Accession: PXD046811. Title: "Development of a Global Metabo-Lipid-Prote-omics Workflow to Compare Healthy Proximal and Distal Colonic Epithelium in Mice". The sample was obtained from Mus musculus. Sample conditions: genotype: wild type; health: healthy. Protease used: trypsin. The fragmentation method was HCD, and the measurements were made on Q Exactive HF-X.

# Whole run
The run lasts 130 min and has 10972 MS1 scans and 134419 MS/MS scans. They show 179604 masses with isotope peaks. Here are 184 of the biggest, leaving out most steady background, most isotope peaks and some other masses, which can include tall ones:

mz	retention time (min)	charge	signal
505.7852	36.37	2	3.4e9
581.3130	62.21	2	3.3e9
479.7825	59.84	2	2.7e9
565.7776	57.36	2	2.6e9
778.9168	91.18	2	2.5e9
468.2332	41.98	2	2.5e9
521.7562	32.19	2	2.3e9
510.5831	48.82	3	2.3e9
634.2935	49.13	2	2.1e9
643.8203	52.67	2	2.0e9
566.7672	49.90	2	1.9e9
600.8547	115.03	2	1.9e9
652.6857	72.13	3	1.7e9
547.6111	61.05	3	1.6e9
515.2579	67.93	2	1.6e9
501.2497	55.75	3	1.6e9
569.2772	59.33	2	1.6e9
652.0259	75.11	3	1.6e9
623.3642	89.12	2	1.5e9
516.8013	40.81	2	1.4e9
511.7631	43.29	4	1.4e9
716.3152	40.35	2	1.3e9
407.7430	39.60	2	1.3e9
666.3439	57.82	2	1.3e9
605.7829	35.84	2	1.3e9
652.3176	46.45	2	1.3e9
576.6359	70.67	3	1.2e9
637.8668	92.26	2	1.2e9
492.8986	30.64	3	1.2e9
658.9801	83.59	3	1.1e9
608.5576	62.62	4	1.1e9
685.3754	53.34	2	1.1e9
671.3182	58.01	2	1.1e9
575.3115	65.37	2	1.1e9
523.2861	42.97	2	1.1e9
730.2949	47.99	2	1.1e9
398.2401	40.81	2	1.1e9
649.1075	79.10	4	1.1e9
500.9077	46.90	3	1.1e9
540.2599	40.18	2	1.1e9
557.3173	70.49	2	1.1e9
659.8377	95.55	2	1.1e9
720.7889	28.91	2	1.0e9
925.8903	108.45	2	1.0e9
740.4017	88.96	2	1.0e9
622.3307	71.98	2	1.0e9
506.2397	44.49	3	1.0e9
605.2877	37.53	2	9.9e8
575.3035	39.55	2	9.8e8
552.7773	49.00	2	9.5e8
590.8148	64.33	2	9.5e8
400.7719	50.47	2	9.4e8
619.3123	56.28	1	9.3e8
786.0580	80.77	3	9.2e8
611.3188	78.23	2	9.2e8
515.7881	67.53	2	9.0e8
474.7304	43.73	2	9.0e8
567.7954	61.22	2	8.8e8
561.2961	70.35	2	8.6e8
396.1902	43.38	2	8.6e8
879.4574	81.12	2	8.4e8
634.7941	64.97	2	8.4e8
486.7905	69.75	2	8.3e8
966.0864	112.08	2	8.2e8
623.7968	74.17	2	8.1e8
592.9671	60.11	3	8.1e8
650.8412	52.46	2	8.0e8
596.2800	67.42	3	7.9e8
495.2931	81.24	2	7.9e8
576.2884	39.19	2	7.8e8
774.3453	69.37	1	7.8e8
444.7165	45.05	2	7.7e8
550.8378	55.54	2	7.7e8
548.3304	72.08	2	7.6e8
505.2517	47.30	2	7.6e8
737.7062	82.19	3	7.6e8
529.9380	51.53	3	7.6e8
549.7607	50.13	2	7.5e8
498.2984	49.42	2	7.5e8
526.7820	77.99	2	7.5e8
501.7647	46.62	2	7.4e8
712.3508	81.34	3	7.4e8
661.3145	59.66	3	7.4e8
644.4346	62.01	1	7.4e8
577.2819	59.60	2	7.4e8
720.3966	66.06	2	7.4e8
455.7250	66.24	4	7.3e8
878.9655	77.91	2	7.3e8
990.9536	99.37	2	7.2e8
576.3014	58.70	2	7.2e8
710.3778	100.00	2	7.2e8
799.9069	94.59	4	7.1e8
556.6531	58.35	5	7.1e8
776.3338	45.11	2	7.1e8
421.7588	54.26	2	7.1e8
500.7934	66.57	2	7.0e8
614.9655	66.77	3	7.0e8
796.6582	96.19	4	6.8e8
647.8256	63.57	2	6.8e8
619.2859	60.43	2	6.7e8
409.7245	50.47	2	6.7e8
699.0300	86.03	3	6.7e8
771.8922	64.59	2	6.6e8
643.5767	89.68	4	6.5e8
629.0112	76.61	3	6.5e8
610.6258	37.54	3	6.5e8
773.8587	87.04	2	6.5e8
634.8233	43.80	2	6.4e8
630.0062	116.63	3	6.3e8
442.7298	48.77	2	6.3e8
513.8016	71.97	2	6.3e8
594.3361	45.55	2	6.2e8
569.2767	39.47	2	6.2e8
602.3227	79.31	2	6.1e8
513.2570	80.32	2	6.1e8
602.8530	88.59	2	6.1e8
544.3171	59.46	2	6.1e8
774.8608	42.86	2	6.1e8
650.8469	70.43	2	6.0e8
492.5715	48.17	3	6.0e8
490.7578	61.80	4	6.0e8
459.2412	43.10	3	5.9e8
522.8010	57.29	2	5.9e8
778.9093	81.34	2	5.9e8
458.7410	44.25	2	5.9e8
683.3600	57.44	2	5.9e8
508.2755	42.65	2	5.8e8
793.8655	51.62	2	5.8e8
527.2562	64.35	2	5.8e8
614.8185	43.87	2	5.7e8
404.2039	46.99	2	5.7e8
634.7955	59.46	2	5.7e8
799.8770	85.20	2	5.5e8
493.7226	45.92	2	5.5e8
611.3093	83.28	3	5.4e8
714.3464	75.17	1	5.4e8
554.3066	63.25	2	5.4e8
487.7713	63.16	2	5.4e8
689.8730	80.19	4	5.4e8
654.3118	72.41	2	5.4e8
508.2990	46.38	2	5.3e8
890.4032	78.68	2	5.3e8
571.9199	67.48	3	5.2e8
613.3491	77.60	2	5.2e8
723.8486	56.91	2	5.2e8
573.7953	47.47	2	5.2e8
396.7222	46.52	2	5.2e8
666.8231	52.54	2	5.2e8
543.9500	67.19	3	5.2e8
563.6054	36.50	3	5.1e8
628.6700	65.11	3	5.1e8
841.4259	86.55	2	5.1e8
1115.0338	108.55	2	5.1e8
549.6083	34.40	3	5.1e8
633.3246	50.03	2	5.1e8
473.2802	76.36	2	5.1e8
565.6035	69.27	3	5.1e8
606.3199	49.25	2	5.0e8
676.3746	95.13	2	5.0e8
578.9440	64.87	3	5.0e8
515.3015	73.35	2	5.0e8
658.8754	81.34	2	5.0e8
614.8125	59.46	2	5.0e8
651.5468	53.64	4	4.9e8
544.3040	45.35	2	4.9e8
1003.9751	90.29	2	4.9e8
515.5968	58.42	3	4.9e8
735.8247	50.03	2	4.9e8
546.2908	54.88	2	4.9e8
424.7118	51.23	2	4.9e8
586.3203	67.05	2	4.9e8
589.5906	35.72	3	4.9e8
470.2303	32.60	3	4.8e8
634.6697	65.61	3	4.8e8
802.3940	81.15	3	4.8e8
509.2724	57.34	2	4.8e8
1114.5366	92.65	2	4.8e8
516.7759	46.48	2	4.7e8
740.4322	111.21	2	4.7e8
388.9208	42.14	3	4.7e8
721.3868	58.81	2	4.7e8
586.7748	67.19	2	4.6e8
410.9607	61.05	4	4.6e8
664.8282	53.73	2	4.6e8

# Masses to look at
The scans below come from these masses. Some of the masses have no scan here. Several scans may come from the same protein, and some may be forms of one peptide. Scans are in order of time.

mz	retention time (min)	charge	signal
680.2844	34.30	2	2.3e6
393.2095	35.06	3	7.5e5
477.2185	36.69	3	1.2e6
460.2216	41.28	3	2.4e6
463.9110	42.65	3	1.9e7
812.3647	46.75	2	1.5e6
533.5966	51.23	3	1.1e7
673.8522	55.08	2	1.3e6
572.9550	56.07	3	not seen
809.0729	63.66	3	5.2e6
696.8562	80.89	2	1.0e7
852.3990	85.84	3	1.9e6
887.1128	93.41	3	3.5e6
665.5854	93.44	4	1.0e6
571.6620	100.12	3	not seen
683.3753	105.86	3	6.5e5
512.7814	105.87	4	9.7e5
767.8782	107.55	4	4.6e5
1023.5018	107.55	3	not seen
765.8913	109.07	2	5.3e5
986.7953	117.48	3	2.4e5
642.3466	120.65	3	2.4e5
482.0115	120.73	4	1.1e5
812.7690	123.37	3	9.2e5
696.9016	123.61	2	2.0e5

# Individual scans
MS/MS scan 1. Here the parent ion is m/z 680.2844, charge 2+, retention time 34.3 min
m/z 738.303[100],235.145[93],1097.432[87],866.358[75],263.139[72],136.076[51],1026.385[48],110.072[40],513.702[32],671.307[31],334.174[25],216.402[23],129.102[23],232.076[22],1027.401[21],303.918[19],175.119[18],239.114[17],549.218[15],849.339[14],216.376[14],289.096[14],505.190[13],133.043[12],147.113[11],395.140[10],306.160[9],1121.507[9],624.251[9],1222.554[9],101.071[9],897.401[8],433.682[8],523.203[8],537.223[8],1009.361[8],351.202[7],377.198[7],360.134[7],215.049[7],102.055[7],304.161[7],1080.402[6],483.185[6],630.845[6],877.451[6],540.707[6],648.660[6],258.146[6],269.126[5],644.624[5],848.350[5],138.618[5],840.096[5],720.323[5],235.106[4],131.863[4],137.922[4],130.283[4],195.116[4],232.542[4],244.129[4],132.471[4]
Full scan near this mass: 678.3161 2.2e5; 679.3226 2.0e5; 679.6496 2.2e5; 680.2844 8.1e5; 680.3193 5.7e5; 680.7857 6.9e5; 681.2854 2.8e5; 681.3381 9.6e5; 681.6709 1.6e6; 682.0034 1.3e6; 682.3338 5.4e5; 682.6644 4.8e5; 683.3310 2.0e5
Fragment assignments:
175.119  y1
306.160  y2
377.198  y3
537.223  y4
624.251  y5
738.303  y7
866.358  y8
433.682  y8^2
1026.385  y9
513.702  y9^2
1097.432  y10
549.218  y10^2
263.139  b2
334.174  b3
848.350  y8-H2O
849.339  y8-NH3
1009.361  y9-NH3
505.190  y9-NH3^2
1080.402  y10-NH3
540.707  y10-NH3^2
235.145  a2
232.076  int. AC[Carbamidomethyl]
235.106  int. YA
289.096  int. C[Carbamidomethyl]Q
360.134  int. AC[Carbamidomethyl]Q
395.140  int. YAC[Carbamidomethyl]
101.071  imm. Q
133.043  imm. C(cam)
136.076  imm. Y
Peptide candidates:
* VYAC[Carbamidomethyl]QGGSC[Carbamidomethyl]AMR (prob. 0.99)
Source protein: Calcium-activated chloride channel regulator 4A (Clca4a, Q6Q473)

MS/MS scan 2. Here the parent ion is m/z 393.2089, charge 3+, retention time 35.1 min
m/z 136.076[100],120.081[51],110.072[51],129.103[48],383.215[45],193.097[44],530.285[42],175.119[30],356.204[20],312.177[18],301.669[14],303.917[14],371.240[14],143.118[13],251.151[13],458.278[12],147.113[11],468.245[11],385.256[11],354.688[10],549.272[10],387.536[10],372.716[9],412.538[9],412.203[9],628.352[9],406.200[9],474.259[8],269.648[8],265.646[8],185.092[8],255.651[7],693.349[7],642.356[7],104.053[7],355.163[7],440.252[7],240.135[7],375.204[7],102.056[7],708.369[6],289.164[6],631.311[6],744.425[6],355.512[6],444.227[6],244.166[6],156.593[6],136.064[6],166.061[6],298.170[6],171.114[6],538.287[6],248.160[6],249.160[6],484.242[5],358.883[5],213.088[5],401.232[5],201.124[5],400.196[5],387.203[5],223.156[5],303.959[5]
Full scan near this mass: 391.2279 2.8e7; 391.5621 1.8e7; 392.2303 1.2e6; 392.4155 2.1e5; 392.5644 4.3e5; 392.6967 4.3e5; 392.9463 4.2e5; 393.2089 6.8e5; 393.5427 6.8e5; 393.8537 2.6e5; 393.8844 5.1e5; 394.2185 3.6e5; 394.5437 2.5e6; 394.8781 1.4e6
Fragment assignments:
175.119  y1
312.177  y2
156.593  y2^2
383.215  y3
530.285  y4
265.646  y4^2
693.349  y5
240.135  b2-NH3
355.163  b3-NH3
468.245  b4-NH3
631.311  b5-NH3
387.203  precursor-H2O^3
387.536  precursor-NH3^3
110.072  imm. H
120.081  imm. F
136.076  imm. Y
Peptide candidates:
* QKDIYFAHR (prob. 0.99)
Source protein: Sphingomyelin phosphodiesterase 2 (Smpd2, O70572)
Another precursor seems to contribute: RFPHEQPLR (3+, m/z 393.88): y3 385.256, b3 401.232, b4 538.287, y5 642.356

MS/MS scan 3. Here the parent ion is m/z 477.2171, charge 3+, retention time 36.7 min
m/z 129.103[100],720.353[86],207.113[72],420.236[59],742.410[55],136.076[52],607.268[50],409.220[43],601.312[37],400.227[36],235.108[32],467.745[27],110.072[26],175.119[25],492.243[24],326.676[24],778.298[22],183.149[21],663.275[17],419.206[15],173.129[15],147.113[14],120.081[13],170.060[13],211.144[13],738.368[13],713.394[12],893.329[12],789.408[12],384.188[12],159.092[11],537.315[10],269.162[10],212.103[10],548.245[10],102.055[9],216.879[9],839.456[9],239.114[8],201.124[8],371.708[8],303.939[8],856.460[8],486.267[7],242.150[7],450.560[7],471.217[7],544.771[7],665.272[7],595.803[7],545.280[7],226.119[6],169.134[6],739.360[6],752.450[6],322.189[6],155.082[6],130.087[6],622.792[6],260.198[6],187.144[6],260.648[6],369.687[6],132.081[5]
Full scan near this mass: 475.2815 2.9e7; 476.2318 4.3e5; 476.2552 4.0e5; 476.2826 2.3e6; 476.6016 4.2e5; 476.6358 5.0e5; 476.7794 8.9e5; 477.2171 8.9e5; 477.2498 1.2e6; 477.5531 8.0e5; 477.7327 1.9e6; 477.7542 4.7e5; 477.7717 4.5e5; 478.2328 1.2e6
Fragment assignments:
175.119  y1
322.189  y2
409.220  y3
537.315  y4
269.162  y4^2
326.676  y5^2
384.188  y6^2
419.206  b3
548.245  b4
663.275  b5
778.298  b6
893.329  b7
260.648  y4-NH3^2
471.217  precursor-H2O^3
102.055  imm. E
120.081  imm. F
Peptide candidates:
* RFDEDDDKSFR (prob. 0.99)
Source protein: Liprin-alpha 1 (Ppfia1, B8QI33)

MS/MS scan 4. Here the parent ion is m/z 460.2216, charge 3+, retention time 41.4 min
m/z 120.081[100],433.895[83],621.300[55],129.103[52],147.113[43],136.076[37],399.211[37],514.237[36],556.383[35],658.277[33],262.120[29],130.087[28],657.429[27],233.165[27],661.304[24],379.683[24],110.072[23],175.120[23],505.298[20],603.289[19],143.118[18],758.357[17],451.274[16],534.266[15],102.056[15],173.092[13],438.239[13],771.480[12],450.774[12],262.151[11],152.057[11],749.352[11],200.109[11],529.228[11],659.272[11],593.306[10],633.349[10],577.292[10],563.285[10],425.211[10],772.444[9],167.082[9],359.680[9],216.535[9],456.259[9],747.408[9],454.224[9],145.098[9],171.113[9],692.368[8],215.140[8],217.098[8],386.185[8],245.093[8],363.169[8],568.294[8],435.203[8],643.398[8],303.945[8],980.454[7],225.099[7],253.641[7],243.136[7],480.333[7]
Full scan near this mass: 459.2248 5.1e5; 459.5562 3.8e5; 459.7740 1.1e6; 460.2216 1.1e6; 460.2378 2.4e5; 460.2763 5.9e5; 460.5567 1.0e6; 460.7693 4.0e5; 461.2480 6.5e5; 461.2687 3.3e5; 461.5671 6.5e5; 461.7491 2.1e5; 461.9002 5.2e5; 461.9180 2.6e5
Fragment assignments:
175.120  y1
262.151  y2
399.211  y3
200.109  y3^2
514.237  y4
661.304  y5
758.357  y6
379.683  y6^2
435.203  b3
534.266  b4
621.300  b5
359.680  b6^2
980.454  b8
603.289  b5-H2O
593.306  a5
454.224  precursor-H2O^3
110.072  imm. H
120.081  imm. F
136.076  imm. Y
Peptide candidates:
* YRDVSPFDHSR (prob. 0.99)
Source protein: Tyrosine-protein phosphatase non-receptor type 1 (Ptpn1, P35821)

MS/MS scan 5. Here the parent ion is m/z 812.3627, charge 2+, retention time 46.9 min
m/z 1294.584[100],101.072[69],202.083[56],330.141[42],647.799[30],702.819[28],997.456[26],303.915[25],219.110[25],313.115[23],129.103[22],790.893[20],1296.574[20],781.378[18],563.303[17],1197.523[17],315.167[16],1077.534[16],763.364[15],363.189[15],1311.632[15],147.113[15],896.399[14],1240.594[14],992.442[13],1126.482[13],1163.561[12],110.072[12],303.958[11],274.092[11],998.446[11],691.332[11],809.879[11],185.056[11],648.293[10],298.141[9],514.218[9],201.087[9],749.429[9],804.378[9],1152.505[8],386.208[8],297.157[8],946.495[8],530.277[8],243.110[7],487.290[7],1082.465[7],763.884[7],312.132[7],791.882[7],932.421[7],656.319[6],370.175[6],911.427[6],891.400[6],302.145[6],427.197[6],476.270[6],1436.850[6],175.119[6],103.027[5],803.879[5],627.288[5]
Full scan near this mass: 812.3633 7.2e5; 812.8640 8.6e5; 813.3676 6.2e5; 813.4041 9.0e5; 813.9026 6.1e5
Fragment assignments:
147.113  y1
363.189  y3
476.270  y4
563.303  y5
781.378  y7
896.399  y8
997.456  y9
1126.482  y10
1197.523  y11
1294.584  y12
647.799  y12^2
202.083  b2
330.141  b3
427.197  b4
129.103  y1-H2O
763.364  y7-H2O
702.819  y13-H2O^2
185.056  b2-NH3
312.132  b3-H2O
313.115  b3-NH3
302.145  a3
201.087  int. AE
243.110  int. NQ
297.157  int. QPA
298.141  int. PAE
514.218  int. PAETD
101.072  imm. Q
Peptide candidates:
* SNQPAETDSMSLSEK (prob. 0.99)
Source protein: Zinc finger C3HC-type protein 1 (Zc3hc1, Q80YV2)

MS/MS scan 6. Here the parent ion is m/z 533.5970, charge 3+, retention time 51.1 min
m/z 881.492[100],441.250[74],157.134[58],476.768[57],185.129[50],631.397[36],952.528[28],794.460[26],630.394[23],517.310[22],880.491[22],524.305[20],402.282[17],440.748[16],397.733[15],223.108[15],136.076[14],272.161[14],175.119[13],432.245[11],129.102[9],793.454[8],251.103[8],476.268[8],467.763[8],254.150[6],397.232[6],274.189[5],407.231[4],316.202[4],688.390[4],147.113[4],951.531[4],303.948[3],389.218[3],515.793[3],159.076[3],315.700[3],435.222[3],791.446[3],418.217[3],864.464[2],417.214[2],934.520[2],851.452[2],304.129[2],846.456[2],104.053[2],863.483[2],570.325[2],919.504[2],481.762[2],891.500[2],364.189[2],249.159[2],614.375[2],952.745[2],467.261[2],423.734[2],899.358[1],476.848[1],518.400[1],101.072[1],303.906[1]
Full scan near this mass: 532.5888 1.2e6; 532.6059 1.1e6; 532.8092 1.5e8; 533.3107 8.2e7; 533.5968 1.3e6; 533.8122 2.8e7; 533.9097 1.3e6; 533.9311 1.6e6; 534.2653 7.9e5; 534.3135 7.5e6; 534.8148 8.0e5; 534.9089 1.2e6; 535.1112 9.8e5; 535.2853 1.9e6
Fragment assignments:
175.119  y1
793.454  y6
397.232  y6^2
880.491  y7
440.748  y7^2
101.072  imm. Q
104.053  imm. M
Peptide candidates:
* M[Oxidation]KGEQESHRDPLR (prob. 0.85)
* something unlisted (prob. 0.15)
Source protein: SUZ12 polycomb repressive complex 2 subunit (Suz12, F6Z494)

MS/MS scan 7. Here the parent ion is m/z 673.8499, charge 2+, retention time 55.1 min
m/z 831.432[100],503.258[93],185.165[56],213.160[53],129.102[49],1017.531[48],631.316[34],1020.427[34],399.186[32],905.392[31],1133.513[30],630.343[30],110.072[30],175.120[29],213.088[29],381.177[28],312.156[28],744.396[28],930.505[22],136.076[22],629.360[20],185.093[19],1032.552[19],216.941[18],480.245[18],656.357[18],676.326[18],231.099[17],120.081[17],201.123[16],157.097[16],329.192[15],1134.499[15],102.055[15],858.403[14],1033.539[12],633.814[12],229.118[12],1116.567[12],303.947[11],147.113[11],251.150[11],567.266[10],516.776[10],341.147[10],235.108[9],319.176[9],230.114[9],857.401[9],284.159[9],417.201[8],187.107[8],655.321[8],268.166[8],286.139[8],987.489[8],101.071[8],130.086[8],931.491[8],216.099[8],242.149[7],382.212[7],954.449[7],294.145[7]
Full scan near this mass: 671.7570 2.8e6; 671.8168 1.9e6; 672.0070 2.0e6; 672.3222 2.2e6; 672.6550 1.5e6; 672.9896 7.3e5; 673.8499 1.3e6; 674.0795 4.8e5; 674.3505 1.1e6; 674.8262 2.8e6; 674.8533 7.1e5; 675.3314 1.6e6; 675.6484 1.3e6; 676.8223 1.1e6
Fragment assignments:
175.120  y1
503.258  y5
631.316  y6
744.396  y7
831.432  y8
930.505  y9
1017.531  y10
231.099  b2
417.201  b4
213.088  b2-H2O
312.156  b3-H2O
399.186  b4-H2O
102.055  a1
101.071  imm. Q
Peptide candidates:
* ETVSVSLQPGSSR (prob. 0.99)
Source protein: Capping protein-inhibiting regulator of actin dynamics (Cracd, Q5PR69)

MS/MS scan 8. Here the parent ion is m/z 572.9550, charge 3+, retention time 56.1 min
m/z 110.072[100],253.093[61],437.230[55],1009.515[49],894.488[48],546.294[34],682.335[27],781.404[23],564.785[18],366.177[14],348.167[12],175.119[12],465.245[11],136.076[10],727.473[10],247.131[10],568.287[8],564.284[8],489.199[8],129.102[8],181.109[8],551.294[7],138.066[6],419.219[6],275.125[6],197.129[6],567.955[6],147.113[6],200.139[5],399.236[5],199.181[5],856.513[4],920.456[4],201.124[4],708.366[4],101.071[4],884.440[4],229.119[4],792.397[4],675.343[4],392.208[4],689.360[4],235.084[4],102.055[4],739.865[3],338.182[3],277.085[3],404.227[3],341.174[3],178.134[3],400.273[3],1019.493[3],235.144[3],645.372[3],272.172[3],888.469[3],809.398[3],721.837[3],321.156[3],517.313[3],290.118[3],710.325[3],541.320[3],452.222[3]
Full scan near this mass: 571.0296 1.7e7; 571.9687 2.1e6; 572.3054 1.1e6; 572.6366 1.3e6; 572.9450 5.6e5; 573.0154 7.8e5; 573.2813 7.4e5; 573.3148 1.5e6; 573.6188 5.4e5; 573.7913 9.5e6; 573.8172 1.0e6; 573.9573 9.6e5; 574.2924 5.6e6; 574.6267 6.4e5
Fragment assignments: none made
Peptide candidates: no reliable match
A peptide near this m/z would explain some peaks: HDLVMNVYR (2+, m/z 573.79): y1 175.119, b2 253.093, y2 338.182, b3 366.177, b4 465.245, y4 551.294, y5 682.335, b6 710.325, y6 781.404, b7 809.398, y7 894.488, y8 1009.515

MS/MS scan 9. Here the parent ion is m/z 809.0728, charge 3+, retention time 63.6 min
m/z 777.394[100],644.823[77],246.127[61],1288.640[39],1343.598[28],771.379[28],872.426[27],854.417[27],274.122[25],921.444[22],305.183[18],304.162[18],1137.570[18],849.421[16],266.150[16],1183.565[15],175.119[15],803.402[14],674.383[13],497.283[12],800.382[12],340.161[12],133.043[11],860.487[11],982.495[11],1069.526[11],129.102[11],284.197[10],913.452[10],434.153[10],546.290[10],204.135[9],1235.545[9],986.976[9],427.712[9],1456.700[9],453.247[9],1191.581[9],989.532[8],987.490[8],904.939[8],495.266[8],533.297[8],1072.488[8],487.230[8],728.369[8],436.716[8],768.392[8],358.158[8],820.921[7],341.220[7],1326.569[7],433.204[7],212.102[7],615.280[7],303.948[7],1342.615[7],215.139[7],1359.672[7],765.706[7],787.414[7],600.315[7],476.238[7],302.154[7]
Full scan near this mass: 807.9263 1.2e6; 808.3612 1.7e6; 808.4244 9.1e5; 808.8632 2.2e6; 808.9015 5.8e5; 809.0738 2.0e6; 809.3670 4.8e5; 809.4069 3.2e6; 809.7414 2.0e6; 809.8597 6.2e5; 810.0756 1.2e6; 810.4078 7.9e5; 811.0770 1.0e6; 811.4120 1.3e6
Fragment assignments:
175.119  y1
304.162  y2
433.204  y3
546.290  y4
674.383  y5
860.487  y7
989.532  y8
495.266  y8^2
1191.581  y10
1288.640  y11
644.823  y11^2
1359.672  y12
777.394  y14^2
849.421  y16^2
913.452  y17^2
986.976  y18^2
771.379  y21^3
453.247  b4
600.315  b5
728.369  b6
872.426  b8
1137.570  b11
768.392  y14-H2O^2
904.939  y17-NH3^2
854.417  b8-H2O
803.402  precursor-NH3^3
212.102  int. PN
266.150  int. PPA
340.161  int. PNQ
487.230  int. PNQF
Peptide candidates:
* IPNQFQGSPPAPSDESVKIEER (prob. 0.99)
Source protein: Heme-binding protein 1 (Hebp1, Q9R257)

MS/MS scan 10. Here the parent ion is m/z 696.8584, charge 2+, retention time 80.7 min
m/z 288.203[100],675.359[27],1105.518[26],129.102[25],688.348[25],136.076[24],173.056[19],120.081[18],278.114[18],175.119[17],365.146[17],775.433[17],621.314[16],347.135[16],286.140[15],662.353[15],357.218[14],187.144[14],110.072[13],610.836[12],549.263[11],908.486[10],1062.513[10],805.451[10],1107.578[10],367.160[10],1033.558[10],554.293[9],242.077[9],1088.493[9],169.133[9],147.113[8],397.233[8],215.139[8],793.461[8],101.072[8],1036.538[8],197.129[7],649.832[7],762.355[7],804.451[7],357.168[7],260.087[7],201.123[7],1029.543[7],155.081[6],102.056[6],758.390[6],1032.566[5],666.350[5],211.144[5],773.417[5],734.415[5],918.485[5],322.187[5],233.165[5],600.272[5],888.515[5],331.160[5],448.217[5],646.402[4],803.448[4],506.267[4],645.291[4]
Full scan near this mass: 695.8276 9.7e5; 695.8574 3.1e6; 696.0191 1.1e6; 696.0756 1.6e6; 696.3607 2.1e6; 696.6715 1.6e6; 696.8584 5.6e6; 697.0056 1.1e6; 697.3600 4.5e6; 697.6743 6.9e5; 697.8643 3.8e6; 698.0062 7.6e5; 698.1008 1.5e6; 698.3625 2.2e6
Fragment assignments:
175.119  y1
448.217  y4
549.263  y5
662.353  y6
775.433  y7
888.515  y8
600.272  b5-H2O
102.056  a1
688.348  precursor-NH3^2
120.081  imm. F
Peptide candidates:
* EFNNLLITGTDR (prob. 0.90)
Source protein: Liprin-alpha 1 (Ppfia1, B8QI33)

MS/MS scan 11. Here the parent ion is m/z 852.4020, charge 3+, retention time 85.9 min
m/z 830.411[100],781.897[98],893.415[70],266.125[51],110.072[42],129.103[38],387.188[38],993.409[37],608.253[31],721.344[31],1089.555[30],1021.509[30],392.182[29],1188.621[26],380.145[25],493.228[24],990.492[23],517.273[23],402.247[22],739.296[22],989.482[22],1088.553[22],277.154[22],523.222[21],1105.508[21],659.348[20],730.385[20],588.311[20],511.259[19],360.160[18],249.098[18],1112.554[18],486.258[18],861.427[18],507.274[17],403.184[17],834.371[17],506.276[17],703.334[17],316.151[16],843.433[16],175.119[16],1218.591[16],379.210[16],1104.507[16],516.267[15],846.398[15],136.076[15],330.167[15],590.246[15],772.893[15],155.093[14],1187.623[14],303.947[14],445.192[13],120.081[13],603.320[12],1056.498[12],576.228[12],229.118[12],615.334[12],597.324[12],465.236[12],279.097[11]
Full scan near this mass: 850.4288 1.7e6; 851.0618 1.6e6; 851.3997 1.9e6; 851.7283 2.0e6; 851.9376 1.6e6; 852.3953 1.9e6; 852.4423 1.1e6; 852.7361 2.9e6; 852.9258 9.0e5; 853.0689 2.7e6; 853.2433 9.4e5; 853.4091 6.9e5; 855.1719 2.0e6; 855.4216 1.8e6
Fragment assignments: none made
Peptide candidates: none found

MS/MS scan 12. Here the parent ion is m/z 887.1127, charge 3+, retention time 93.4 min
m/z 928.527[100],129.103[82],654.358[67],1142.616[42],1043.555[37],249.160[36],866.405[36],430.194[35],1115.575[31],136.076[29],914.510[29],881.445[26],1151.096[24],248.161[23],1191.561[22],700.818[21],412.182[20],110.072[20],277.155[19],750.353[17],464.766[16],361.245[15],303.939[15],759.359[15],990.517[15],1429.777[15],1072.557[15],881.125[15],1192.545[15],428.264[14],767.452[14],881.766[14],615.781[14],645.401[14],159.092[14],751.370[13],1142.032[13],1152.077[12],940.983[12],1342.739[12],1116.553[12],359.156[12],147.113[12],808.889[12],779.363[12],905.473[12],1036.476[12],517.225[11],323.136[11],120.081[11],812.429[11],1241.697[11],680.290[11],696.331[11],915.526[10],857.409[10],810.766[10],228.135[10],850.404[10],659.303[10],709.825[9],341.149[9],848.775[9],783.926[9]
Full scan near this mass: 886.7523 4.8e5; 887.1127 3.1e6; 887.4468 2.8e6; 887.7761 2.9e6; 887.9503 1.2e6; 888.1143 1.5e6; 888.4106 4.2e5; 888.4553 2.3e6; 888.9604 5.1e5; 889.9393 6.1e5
Fragment assignments:
147.113  y1
248.161  y2
361.245  y3
645.401  y6
928.527  y8
464.766  y8^2
1043.555  y9
1142.616  y10
1241.697  y11
1342.739  y12
1429.777  y13
783.926  y14^2
812.429  y15^2
905.473  y16^2
940.983  y17^2
990.517  y18^2
1115.575  y20^2
1151.096  y21^2
848.775  y23^3
359.156  b3
430.194  b4
517.225  b5
680.290  b6
779.363  b7
850.404  b8
1036.476  b9
615.781  b11^2
659.303  b12^2
709.825  b13^2
759.359  b14^2
808.889  b15^2
866.405  b16^2
129.103  y1-H2O
341.149  b3-H2O
412.182  b4-H2O
700.818  b13-H2O^2
750.353  b14-H2O^2
857.409  b16-H2O^2
881.445  precursor-NH3^3
228.135  int. QV
110.072  imm. H
136.076  imm. Y
159.092  imm. W
Peptide candidates:
* DDKASYVAWGHSTVVDPWGQVLTK (prob. 0.99)
Source protein: Omega-amidase NIT2 (Nit2, Q9JHW2)

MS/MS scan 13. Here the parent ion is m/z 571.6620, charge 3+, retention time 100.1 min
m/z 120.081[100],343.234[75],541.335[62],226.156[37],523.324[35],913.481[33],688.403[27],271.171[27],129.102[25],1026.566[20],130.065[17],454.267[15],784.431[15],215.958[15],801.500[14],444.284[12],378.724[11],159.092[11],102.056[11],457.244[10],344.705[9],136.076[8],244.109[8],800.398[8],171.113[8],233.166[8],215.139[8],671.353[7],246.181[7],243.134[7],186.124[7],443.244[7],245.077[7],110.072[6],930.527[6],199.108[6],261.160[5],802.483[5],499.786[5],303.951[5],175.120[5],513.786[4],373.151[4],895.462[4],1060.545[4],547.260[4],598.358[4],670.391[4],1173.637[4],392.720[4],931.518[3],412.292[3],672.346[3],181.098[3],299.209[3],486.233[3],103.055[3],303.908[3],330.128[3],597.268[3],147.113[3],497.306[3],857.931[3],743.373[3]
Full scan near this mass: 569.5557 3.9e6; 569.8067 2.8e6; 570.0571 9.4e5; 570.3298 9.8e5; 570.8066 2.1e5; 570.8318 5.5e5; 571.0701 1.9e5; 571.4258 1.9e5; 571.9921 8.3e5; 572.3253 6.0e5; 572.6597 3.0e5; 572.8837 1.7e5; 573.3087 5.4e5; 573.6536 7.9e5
Fragment assignments:
147.113  y1
261.160  y2
743.373  b7
913.481  b9
457.244  b9^2
1026.566  b10
513.786  b10^2
129.102  y1-H2O
670.391  y6-NH3
895.462  b9-H2O
102.056  imm. E
Peptide candidates:
* ANKQTAEVALANLKNK (prob. 0.45)
* something unlisted (prob. 0.55)
Source protein: Protein bicaudal D homolog 1 (Bicd1, Q8BR07), if the peptide is right

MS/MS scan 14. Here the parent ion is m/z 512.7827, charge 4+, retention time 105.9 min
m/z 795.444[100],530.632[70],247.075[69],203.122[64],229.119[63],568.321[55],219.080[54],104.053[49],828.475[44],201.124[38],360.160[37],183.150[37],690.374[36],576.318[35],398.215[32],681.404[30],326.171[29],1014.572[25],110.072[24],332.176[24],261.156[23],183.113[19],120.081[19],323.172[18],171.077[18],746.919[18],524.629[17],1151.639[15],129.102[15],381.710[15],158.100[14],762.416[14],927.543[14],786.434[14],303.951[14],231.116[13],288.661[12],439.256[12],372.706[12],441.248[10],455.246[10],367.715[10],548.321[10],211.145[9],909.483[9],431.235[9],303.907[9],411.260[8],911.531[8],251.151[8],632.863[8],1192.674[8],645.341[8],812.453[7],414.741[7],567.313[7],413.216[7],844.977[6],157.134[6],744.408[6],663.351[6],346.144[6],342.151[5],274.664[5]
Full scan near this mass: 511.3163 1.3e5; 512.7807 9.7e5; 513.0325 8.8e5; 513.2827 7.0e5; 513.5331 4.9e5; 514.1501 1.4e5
Fragment assignments:
261.156  y3
398.215  y4
568.321  y6
681.404  y7
828.475  y8
414.741  y8^2
927.543  y9
1014.572  y10
1151.639  y11
576.318  y11^2
632.863  y12^2
690.374  y13^2
746.919  y14^2
795.444  y15^2
530.632  y15^3
844.977  y16^2
229.119  b2
360.160  b3
129.102  y1-H2O
567.313  y11-H2O^2
786.434  y15-H2O^2
342.151  b3-H2O
201.124  a2
183.150  int. PI-CO
203.122  int. MV-CO
211.145  int. PI
219.080  int. DM-CO
231.116  int. MV
247.075  int. DM
251.151  int. LH
326.171  int. PID
346.144  int. DMV
439.256  int. PIDL
663.351  int. PIDLHS
104.053  imm. M
110.072  imm. H
120.081  imm. F
Peptide candidates:
* IDMVPIDLHSVFLGIHGGK (prob. 0.99)
Source protein: Isoform 2 of Interleukin-1 receptor antagonist protein (Il1rn, P25085-2) (or a close relative)

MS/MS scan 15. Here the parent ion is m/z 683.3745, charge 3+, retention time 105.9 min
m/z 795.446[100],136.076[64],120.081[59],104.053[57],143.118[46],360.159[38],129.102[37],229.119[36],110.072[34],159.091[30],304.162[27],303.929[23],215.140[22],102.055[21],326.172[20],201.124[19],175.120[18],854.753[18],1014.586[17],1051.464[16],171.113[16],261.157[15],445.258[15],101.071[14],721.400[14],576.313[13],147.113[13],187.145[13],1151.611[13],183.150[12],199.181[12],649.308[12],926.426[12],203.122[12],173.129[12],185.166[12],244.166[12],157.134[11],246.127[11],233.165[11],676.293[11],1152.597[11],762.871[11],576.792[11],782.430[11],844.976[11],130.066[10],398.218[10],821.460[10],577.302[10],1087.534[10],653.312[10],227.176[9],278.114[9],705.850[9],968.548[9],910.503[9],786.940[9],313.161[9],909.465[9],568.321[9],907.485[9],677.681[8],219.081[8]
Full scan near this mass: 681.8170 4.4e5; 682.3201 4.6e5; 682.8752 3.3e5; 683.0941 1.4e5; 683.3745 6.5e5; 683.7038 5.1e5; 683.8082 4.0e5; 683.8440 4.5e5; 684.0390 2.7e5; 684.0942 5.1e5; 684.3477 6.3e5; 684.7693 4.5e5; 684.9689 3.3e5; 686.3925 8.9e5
The same neutral mass as scan 14, at another charge and at about the same time. Recurring here: that scan's b3, y3, y4, y6, y10, y11^2, y15^2 and y16^2.
Fragment assignments:
147.113  y1
261.157  y3
398.218  y4
568.321  y6
1014.586  y10
576.313  y11^2
795.446  y15^2
844.976  y16^2
910.503  y17^2
229.119  b2
360.159  b3
129.102  y1-H2O
786.940  y15-NH3^2
201.124  a2
326.172  int. PID
104.053  imm. M
110.072  imm. H
120.081  imm. F
Peptide candidates:
* IDMVPIDLHSVFLGIHGGK (prob. 0.99)
Source protein: Isoform 2 of Interleukin-1 receptor antagonist protein (Il1rn, P25085-2) (or a close relative)

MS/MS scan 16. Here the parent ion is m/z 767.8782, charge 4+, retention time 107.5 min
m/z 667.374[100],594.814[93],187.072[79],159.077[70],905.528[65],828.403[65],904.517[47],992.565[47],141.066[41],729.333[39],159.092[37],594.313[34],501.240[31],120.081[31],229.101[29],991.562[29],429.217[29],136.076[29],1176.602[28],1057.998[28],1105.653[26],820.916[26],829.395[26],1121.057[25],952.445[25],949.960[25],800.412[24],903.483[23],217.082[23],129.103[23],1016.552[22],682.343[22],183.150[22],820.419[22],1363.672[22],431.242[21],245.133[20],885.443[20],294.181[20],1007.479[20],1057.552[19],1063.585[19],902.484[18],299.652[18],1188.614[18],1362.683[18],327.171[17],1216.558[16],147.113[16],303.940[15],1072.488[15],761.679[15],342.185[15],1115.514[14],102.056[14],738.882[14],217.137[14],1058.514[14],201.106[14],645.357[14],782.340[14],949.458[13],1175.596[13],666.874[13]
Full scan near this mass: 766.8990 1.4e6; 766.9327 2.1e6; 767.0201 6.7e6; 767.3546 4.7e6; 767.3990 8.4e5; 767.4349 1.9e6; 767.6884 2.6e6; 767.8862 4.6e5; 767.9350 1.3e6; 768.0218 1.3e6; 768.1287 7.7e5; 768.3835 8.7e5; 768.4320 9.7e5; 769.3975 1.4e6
Fragment assignments:
782.340  y5
952.445  y7
1115.514  y8
1216.558  y9
1121.057  y20^2
501.240  b4
299.652  b5^2
729.333  b6
828.403  b7
1007.479  y18-NH3^2
800.412  a7
102.056  imm. E
120.081  imm. F
136.076  imm. Y
Peptide candidates:
* TRENPMVPIGC[Carbamidomethyl]LGTAAALTYGLYC[Carbamidomethyl]FHR (prob. 0.90)
Source protein: HIG1 domain family member 2A (Higd2a, Q9CQJ1)

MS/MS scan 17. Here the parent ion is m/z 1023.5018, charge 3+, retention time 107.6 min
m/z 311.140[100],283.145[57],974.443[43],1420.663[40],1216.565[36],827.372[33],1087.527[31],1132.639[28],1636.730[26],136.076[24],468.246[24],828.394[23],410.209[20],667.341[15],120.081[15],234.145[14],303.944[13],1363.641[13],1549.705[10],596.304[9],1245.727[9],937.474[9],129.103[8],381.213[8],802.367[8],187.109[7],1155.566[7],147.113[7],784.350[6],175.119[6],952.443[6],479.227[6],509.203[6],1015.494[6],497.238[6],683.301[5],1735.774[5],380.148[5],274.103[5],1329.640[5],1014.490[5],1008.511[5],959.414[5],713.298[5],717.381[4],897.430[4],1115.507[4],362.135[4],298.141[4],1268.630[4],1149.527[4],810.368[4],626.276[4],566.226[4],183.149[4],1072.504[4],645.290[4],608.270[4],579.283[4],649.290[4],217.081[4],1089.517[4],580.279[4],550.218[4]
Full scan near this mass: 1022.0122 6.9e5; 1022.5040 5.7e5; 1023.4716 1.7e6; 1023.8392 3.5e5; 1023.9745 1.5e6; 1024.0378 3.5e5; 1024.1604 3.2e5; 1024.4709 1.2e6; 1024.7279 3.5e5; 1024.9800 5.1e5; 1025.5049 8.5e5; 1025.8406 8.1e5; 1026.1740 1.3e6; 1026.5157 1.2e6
Same neutral mass as scan 16, in a different charge state and at about the same time. The peaks in common include scan 16's b7, y7, y8 and y9.
Fragment assignments:
175.119  y1
952.443  y7
1115.507  y8
1216.565  y9
1329.640  y10
1072.504  y19^2
828.394  b7
1087.527  b21^2
580.279  b5-H2O
120.081  imm. F
136.076  imm. Y
Peptide candidates:
* TRENPMVPIGC[Carbamidomethyl]LGTAAALTYGLYC[Carbamidomethyl]FHR (prob. 0.90)
Source protein: HIG1 domain family member 2A (Higd2a, Q9CQJ1)
Another precursor seems to contribute: YFVSEGFELFC[Carbamidomethyl]AQSFSK (2+, m/z 1023.47): y1 147.113, y2 234.145, b2 311.140, y3 381.213, b3 410.209, y4 468.246, b4 497.238, y5 596.304, b5 626.276, y6 667.341, b6 683.301, y7 827.372, b8 959.414, y8 974.443, y11 1363.641, y12 1420.663, y13 1549.705, y14 1636.730

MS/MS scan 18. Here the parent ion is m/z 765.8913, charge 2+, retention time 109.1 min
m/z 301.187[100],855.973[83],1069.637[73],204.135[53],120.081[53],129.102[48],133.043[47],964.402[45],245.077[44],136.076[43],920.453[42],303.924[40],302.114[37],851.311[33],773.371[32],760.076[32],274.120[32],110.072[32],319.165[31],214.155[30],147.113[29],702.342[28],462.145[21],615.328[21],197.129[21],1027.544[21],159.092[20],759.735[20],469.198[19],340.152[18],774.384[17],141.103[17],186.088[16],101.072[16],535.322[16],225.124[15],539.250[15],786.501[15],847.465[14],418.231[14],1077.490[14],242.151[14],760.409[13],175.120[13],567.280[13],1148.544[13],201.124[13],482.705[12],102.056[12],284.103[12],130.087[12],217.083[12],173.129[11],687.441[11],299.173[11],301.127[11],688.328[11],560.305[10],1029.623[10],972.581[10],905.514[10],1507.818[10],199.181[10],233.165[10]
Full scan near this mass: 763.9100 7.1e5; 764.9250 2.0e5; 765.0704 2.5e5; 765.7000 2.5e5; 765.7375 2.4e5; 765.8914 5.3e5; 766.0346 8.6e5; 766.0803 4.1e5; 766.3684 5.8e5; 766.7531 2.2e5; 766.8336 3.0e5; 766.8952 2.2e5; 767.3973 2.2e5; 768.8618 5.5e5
Fragment assignments:
147.113  y1
687.441  y6
786.501  y7
972.581  y8
1069.637  y9
535.322  y9^2
615.328  y10^2
302.114  b2
462.145  b3
129.102  y1-H2O
130.087  y1-NH3
284.103  b2-H2O
274.120  a2
133.043  imm. C(cam)
159.092  imm. W
Peptide candidates:
* DWC[Carbamidomethyl]PWVNITLVK (prob. 0.99)
Source protein: Zinc finger C3HC-type protein 1 (Zc3hc1, Q80YV2)
Another precursor seems to contribute: YHDFGC[Carbamidomethyl]ALLANLFASEGQPGK (3+, m/z 765.70): y2 204.135, b2 301.127, y3 301.187, y7 702.342, y8 773.371, b7 851.311, b8 964.402

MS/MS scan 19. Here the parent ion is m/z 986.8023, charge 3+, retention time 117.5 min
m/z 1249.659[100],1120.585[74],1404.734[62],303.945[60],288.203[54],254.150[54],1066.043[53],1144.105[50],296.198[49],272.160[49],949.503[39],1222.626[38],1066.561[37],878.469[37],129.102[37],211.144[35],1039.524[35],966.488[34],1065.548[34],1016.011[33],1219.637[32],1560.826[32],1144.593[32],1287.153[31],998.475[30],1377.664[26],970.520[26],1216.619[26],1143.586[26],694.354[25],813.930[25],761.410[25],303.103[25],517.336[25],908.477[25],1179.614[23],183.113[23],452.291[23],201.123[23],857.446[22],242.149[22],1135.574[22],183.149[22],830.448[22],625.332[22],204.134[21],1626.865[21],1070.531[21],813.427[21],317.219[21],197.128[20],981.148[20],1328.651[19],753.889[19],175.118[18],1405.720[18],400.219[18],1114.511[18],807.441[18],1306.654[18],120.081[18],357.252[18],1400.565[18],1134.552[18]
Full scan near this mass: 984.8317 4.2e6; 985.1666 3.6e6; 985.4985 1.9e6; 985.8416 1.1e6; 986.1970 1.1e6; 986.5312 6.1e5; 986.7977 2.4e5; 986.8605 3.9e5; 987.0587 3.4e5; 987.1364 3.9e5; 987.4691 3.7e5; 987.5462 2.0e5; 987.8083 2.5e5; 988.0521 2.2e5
Fragment assignments:
175.118  y1
288.203  y2
694.354  y5
807.441  y6
878.469  y7
949.503  y8
1135.574  y9
1306.654  y11
1377.664  y12
1134.552  y19^2
1328.651  y22^2
303.103  b2
120.081  imm. F
Peptide candidates:
* [Acetyl]-MEMEKEFEEIDKAGNWAAIYQDIR (prob. 0.90)
Source protein: Tyrosine-protein phosphatase non-receptor type 1 (Ptpn1, P35821)
Another precursor seems to contribute: ITVVGVGQVGMAC[Carbamidomethyl]AISILGK (2+, m/z 987.05): y2 204.134, y3 317.219, y5 517.336, y11 1120.585, y14 1404.734, y16 1560.826

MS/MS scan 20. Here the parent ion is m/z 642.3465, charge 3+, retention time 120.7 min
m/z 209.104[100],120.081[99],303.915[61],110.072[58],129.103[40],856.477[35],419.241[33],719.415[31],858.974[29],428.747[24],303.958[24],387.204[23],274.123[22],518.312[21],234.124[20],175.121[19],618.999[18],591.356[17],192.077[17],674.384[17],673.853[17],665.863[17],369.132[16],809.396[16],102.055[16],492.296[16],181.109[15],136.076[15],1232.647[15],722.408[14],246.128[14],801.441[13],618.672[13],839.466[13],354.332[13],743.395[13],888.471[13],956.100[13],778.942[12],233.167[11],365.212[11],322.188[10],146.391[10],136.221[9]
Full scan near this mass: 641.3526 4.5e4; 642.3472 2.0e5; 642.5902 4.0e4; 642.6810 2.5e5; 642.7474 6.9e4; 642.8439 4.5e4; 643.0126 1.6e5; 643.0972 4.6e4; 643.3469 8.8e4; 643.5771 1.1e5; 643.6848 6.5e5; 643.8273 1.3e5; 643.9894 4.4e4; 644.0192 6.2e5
Fragment assignments:
175.121  y1
322.188  y2
492.296  y4
591.356  y5
719.415  y6
856.477  y7
428.747  y7^2
665.863  y11^2
722.408  y12^2
778.942  y13^2
858.974  y14^2
209.104  b2
369.132  b3
809.396  b7
839.466  y7-NH3
181.109  a2
246.128  int. C[Carbamidomethyl]L-CO
274.123  int. C[Carbamidomethyl]L
387.204  int. C[Carbamidomethyl]LL
110.072  imm. H
120.081  imm. F
Peptide candidates:
* AHC[Carbamidomethyl]LLVDFLHQVGLFR (prob. 0.99)
Source protein: Nuclear pore complex protein Nup133 (Nup133, Q8R0G9)

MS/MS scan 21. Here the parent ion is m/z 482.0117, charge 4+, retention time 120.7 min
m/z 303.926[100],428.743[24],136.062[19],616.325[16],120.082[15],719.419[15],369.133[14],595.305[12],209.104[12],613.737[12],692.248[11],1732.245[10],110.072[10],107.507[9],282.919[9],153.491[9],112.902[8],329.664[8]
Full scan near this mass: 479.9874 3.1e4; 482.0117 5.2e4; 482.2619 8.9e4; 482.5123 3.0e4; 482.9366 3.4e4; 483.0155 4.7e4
The same neutral mass as scan 20, at another charge and at about the same time. Shared peaks include scan 20's b2, b3, y6 and y7^2.
Fragment assignments:
719.419  y6
428.743  y7^2
616.325  y10^2
209.104  b2
369.133  b3
595.305  b5
110.072  imm. H
120.082  imm. F
Peptide candidates:
* AHC[Carbamidomethyl]LLVDFLHQVGLFR (prob. 0.90)
Source protein: Nuclear pore complex protein Nup133 (Nup133, Q8R0G9)

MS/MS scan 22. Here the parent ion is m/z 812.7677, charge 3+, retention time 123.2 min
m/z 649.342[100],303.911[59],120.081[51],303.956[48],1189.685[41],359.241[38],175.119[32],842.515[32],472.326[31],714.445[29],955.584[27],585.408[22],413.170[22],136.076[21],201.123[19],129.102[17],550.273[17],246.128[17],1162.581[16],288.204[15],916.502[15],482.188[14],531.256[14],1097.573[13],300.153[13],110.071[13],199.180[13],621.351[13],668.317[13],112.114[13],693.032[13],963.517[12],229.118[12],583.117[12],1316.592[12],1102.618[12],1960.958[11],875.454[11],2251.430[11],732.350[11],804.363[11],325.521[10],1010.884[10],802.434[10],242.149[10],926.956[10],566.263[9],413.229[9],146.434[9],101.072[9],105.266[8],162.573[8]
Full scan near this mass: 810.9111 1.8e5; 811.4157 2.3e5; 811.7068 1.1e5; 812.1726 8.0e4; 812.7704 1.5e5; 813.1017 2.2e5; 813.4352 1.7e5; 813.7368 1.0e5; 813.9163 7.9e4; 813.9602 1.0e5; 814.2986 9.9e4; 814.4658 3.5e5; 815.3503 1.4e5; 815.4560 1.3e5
Fragment assignments:
175.119  y1
288.204  y2
359.241  y3
472.326  y4
585.408  y5
714.445  y6
842.515  y7
955.584  y8
1189.685  y10
550.273  b5
649.342  b6
531.256  b10^2
566.263  b11-NH3^2
732.350  b14-H2O^2
621.351  a6
242.149  int. LQ
413.170  int. PEAD
101.072  imm. Q
110.071  imm. H
120.081  imm. F
Peptide candidates:
* HNLGQVPEADSVSFLQELLALR (prob. 0.99)
Source protein: E3 ubiquitin-protein ligase TRIM47 (Trim47, Q8C0E3)

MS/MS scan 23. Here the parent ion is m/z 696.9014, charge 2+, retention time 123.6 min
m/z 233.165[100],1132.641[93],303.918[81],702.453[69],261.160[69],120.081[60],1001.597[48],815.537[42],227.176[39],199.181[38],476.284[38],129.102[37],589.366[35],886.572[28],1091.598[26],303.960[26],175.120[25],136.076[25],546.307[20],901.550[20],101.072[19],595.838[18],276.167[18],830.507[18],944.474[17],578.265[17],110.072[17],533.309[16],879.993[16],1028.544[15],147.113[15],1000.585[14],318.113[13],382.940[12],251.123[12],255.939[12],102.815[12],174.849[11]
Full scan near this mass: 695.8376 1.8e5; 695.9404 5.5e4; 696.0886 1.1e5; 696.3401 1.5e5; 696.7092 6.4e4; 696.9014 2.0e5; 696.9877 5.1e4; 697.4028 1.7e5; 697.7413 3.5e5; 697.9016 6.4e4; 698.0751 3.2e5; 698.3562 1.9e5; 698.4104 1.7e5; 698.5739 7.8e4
Fragment assignments:
175.120  y1
276.167  y2
476.284  y4
589.366  y5
702.453  y6
815.537  y7
886.572  y8
1001.597  y9
1132.641  y10
261.160  b2
578.265  b5
233.165  a2
199.181  int. IL-CO
227.176  int. IL
318.113  int. MDA
120.081  imm. F
Peptide candidates:
* IFMDAILLSLTR (prob. 0.99)
Source protein: Protein O-glucosyltransferase 2 (Poglut2, Q9JHP7)

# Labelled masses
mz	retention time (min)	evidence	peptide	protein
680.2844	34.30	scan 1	VYAC[Carbamidomethyl]QGGSC[Carbamidomethyl]AMR	Clca4a
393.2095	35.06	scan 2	QKDIYFAHR	Smpd2
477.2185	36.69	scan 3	RFDEDDDKSFR	Ppfia1
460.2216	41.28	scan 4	YRDVSPFDHSR	Ptpn1
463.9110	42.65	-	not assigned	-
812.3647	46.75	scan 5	SNQPAETDSMSLSEK	Zc3hc1
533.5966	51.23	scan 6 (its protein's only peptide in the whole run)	M[Oxidation]KGEQESHRDPLR	Suz12 (rests on one peptide)
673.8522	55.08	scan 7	ETVSVSLQPGSSR	Cracd
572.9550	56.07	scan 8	not assigned	-
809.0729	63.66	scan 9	IPNQFQGSPPAPSDESVKIEER	Hebp1
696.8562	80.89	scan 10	EFNNLLITGTDR	Ppfia1
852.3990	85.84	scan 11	not assigned	-
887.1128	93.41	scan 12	DDKASYVAWGHSTVVDPWGQVLTK	Nit2
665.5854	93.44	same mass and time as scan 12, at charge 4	DDKASYVAWGHSTVVDPWGQVLTK	Nit2
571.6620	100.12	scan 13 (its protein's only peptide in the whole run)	ANKQTAEVALANLKNK (only a guess)	Bicd1, if the peptide is right (rests on one peptide)
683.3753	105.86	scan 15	IDMVPIDLHSVFLGIHGGK	Il1rn (or a close relative)
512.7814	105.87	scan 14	IDMVPIDLHSVFLGIHGGK	Il1rn (or a close relative)
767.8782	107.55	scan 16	TRENPMVPIGC[Carbamidomethyl]LGTAAALTYGLYC[Carbamidomethyl]FHR	Higd2a
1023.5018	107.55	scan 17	TRENPMVPIGC[Carbamidomethyl]LGTAAALTYGLYC[Carbamidomethyl]FHR	Higd2a
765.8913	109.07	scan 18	DWC[Carbamidomethyl]PWVNITLVK	Zc3hc1
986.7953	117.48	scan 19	[Acetyl]-MEMEKEFEEIDKAGNWAAIYQDIR	Ptpn1
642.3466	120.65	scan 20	AHC[Carbamidomethyl]LLVDFLHQVGLFR	Nup133
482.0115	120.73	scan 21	AHC[Carbamidomethyl]LLVDFLHQVGLFR	Nup133
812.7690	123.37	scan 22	HNLGQVPEADSVSFLQELLALR	Trim47
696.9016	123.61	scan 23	IFMDAILLSLTR	Poglut2

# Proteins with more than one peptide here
- Scans 3 and 10: 2 peptides of Liprin-alpha 1 (Ppfia1, B8QI33). These scans cover residues 1178-1200 of its 1267 residues.
- Scans 4 and 19: 2 peptides of Tyrosine-protein phosphatase non-receptor type 1 (Ptpn1, P35821). These scans cover residues 1-24 and 46-56 of its 432 residues.
- Scans 5 and 18: 2 peptides of Zinc finger C3HC-type protein 1 (Zc3hc1, Q80YV2). These scans cover residues 426-437 and 470-484 of its 501 residues.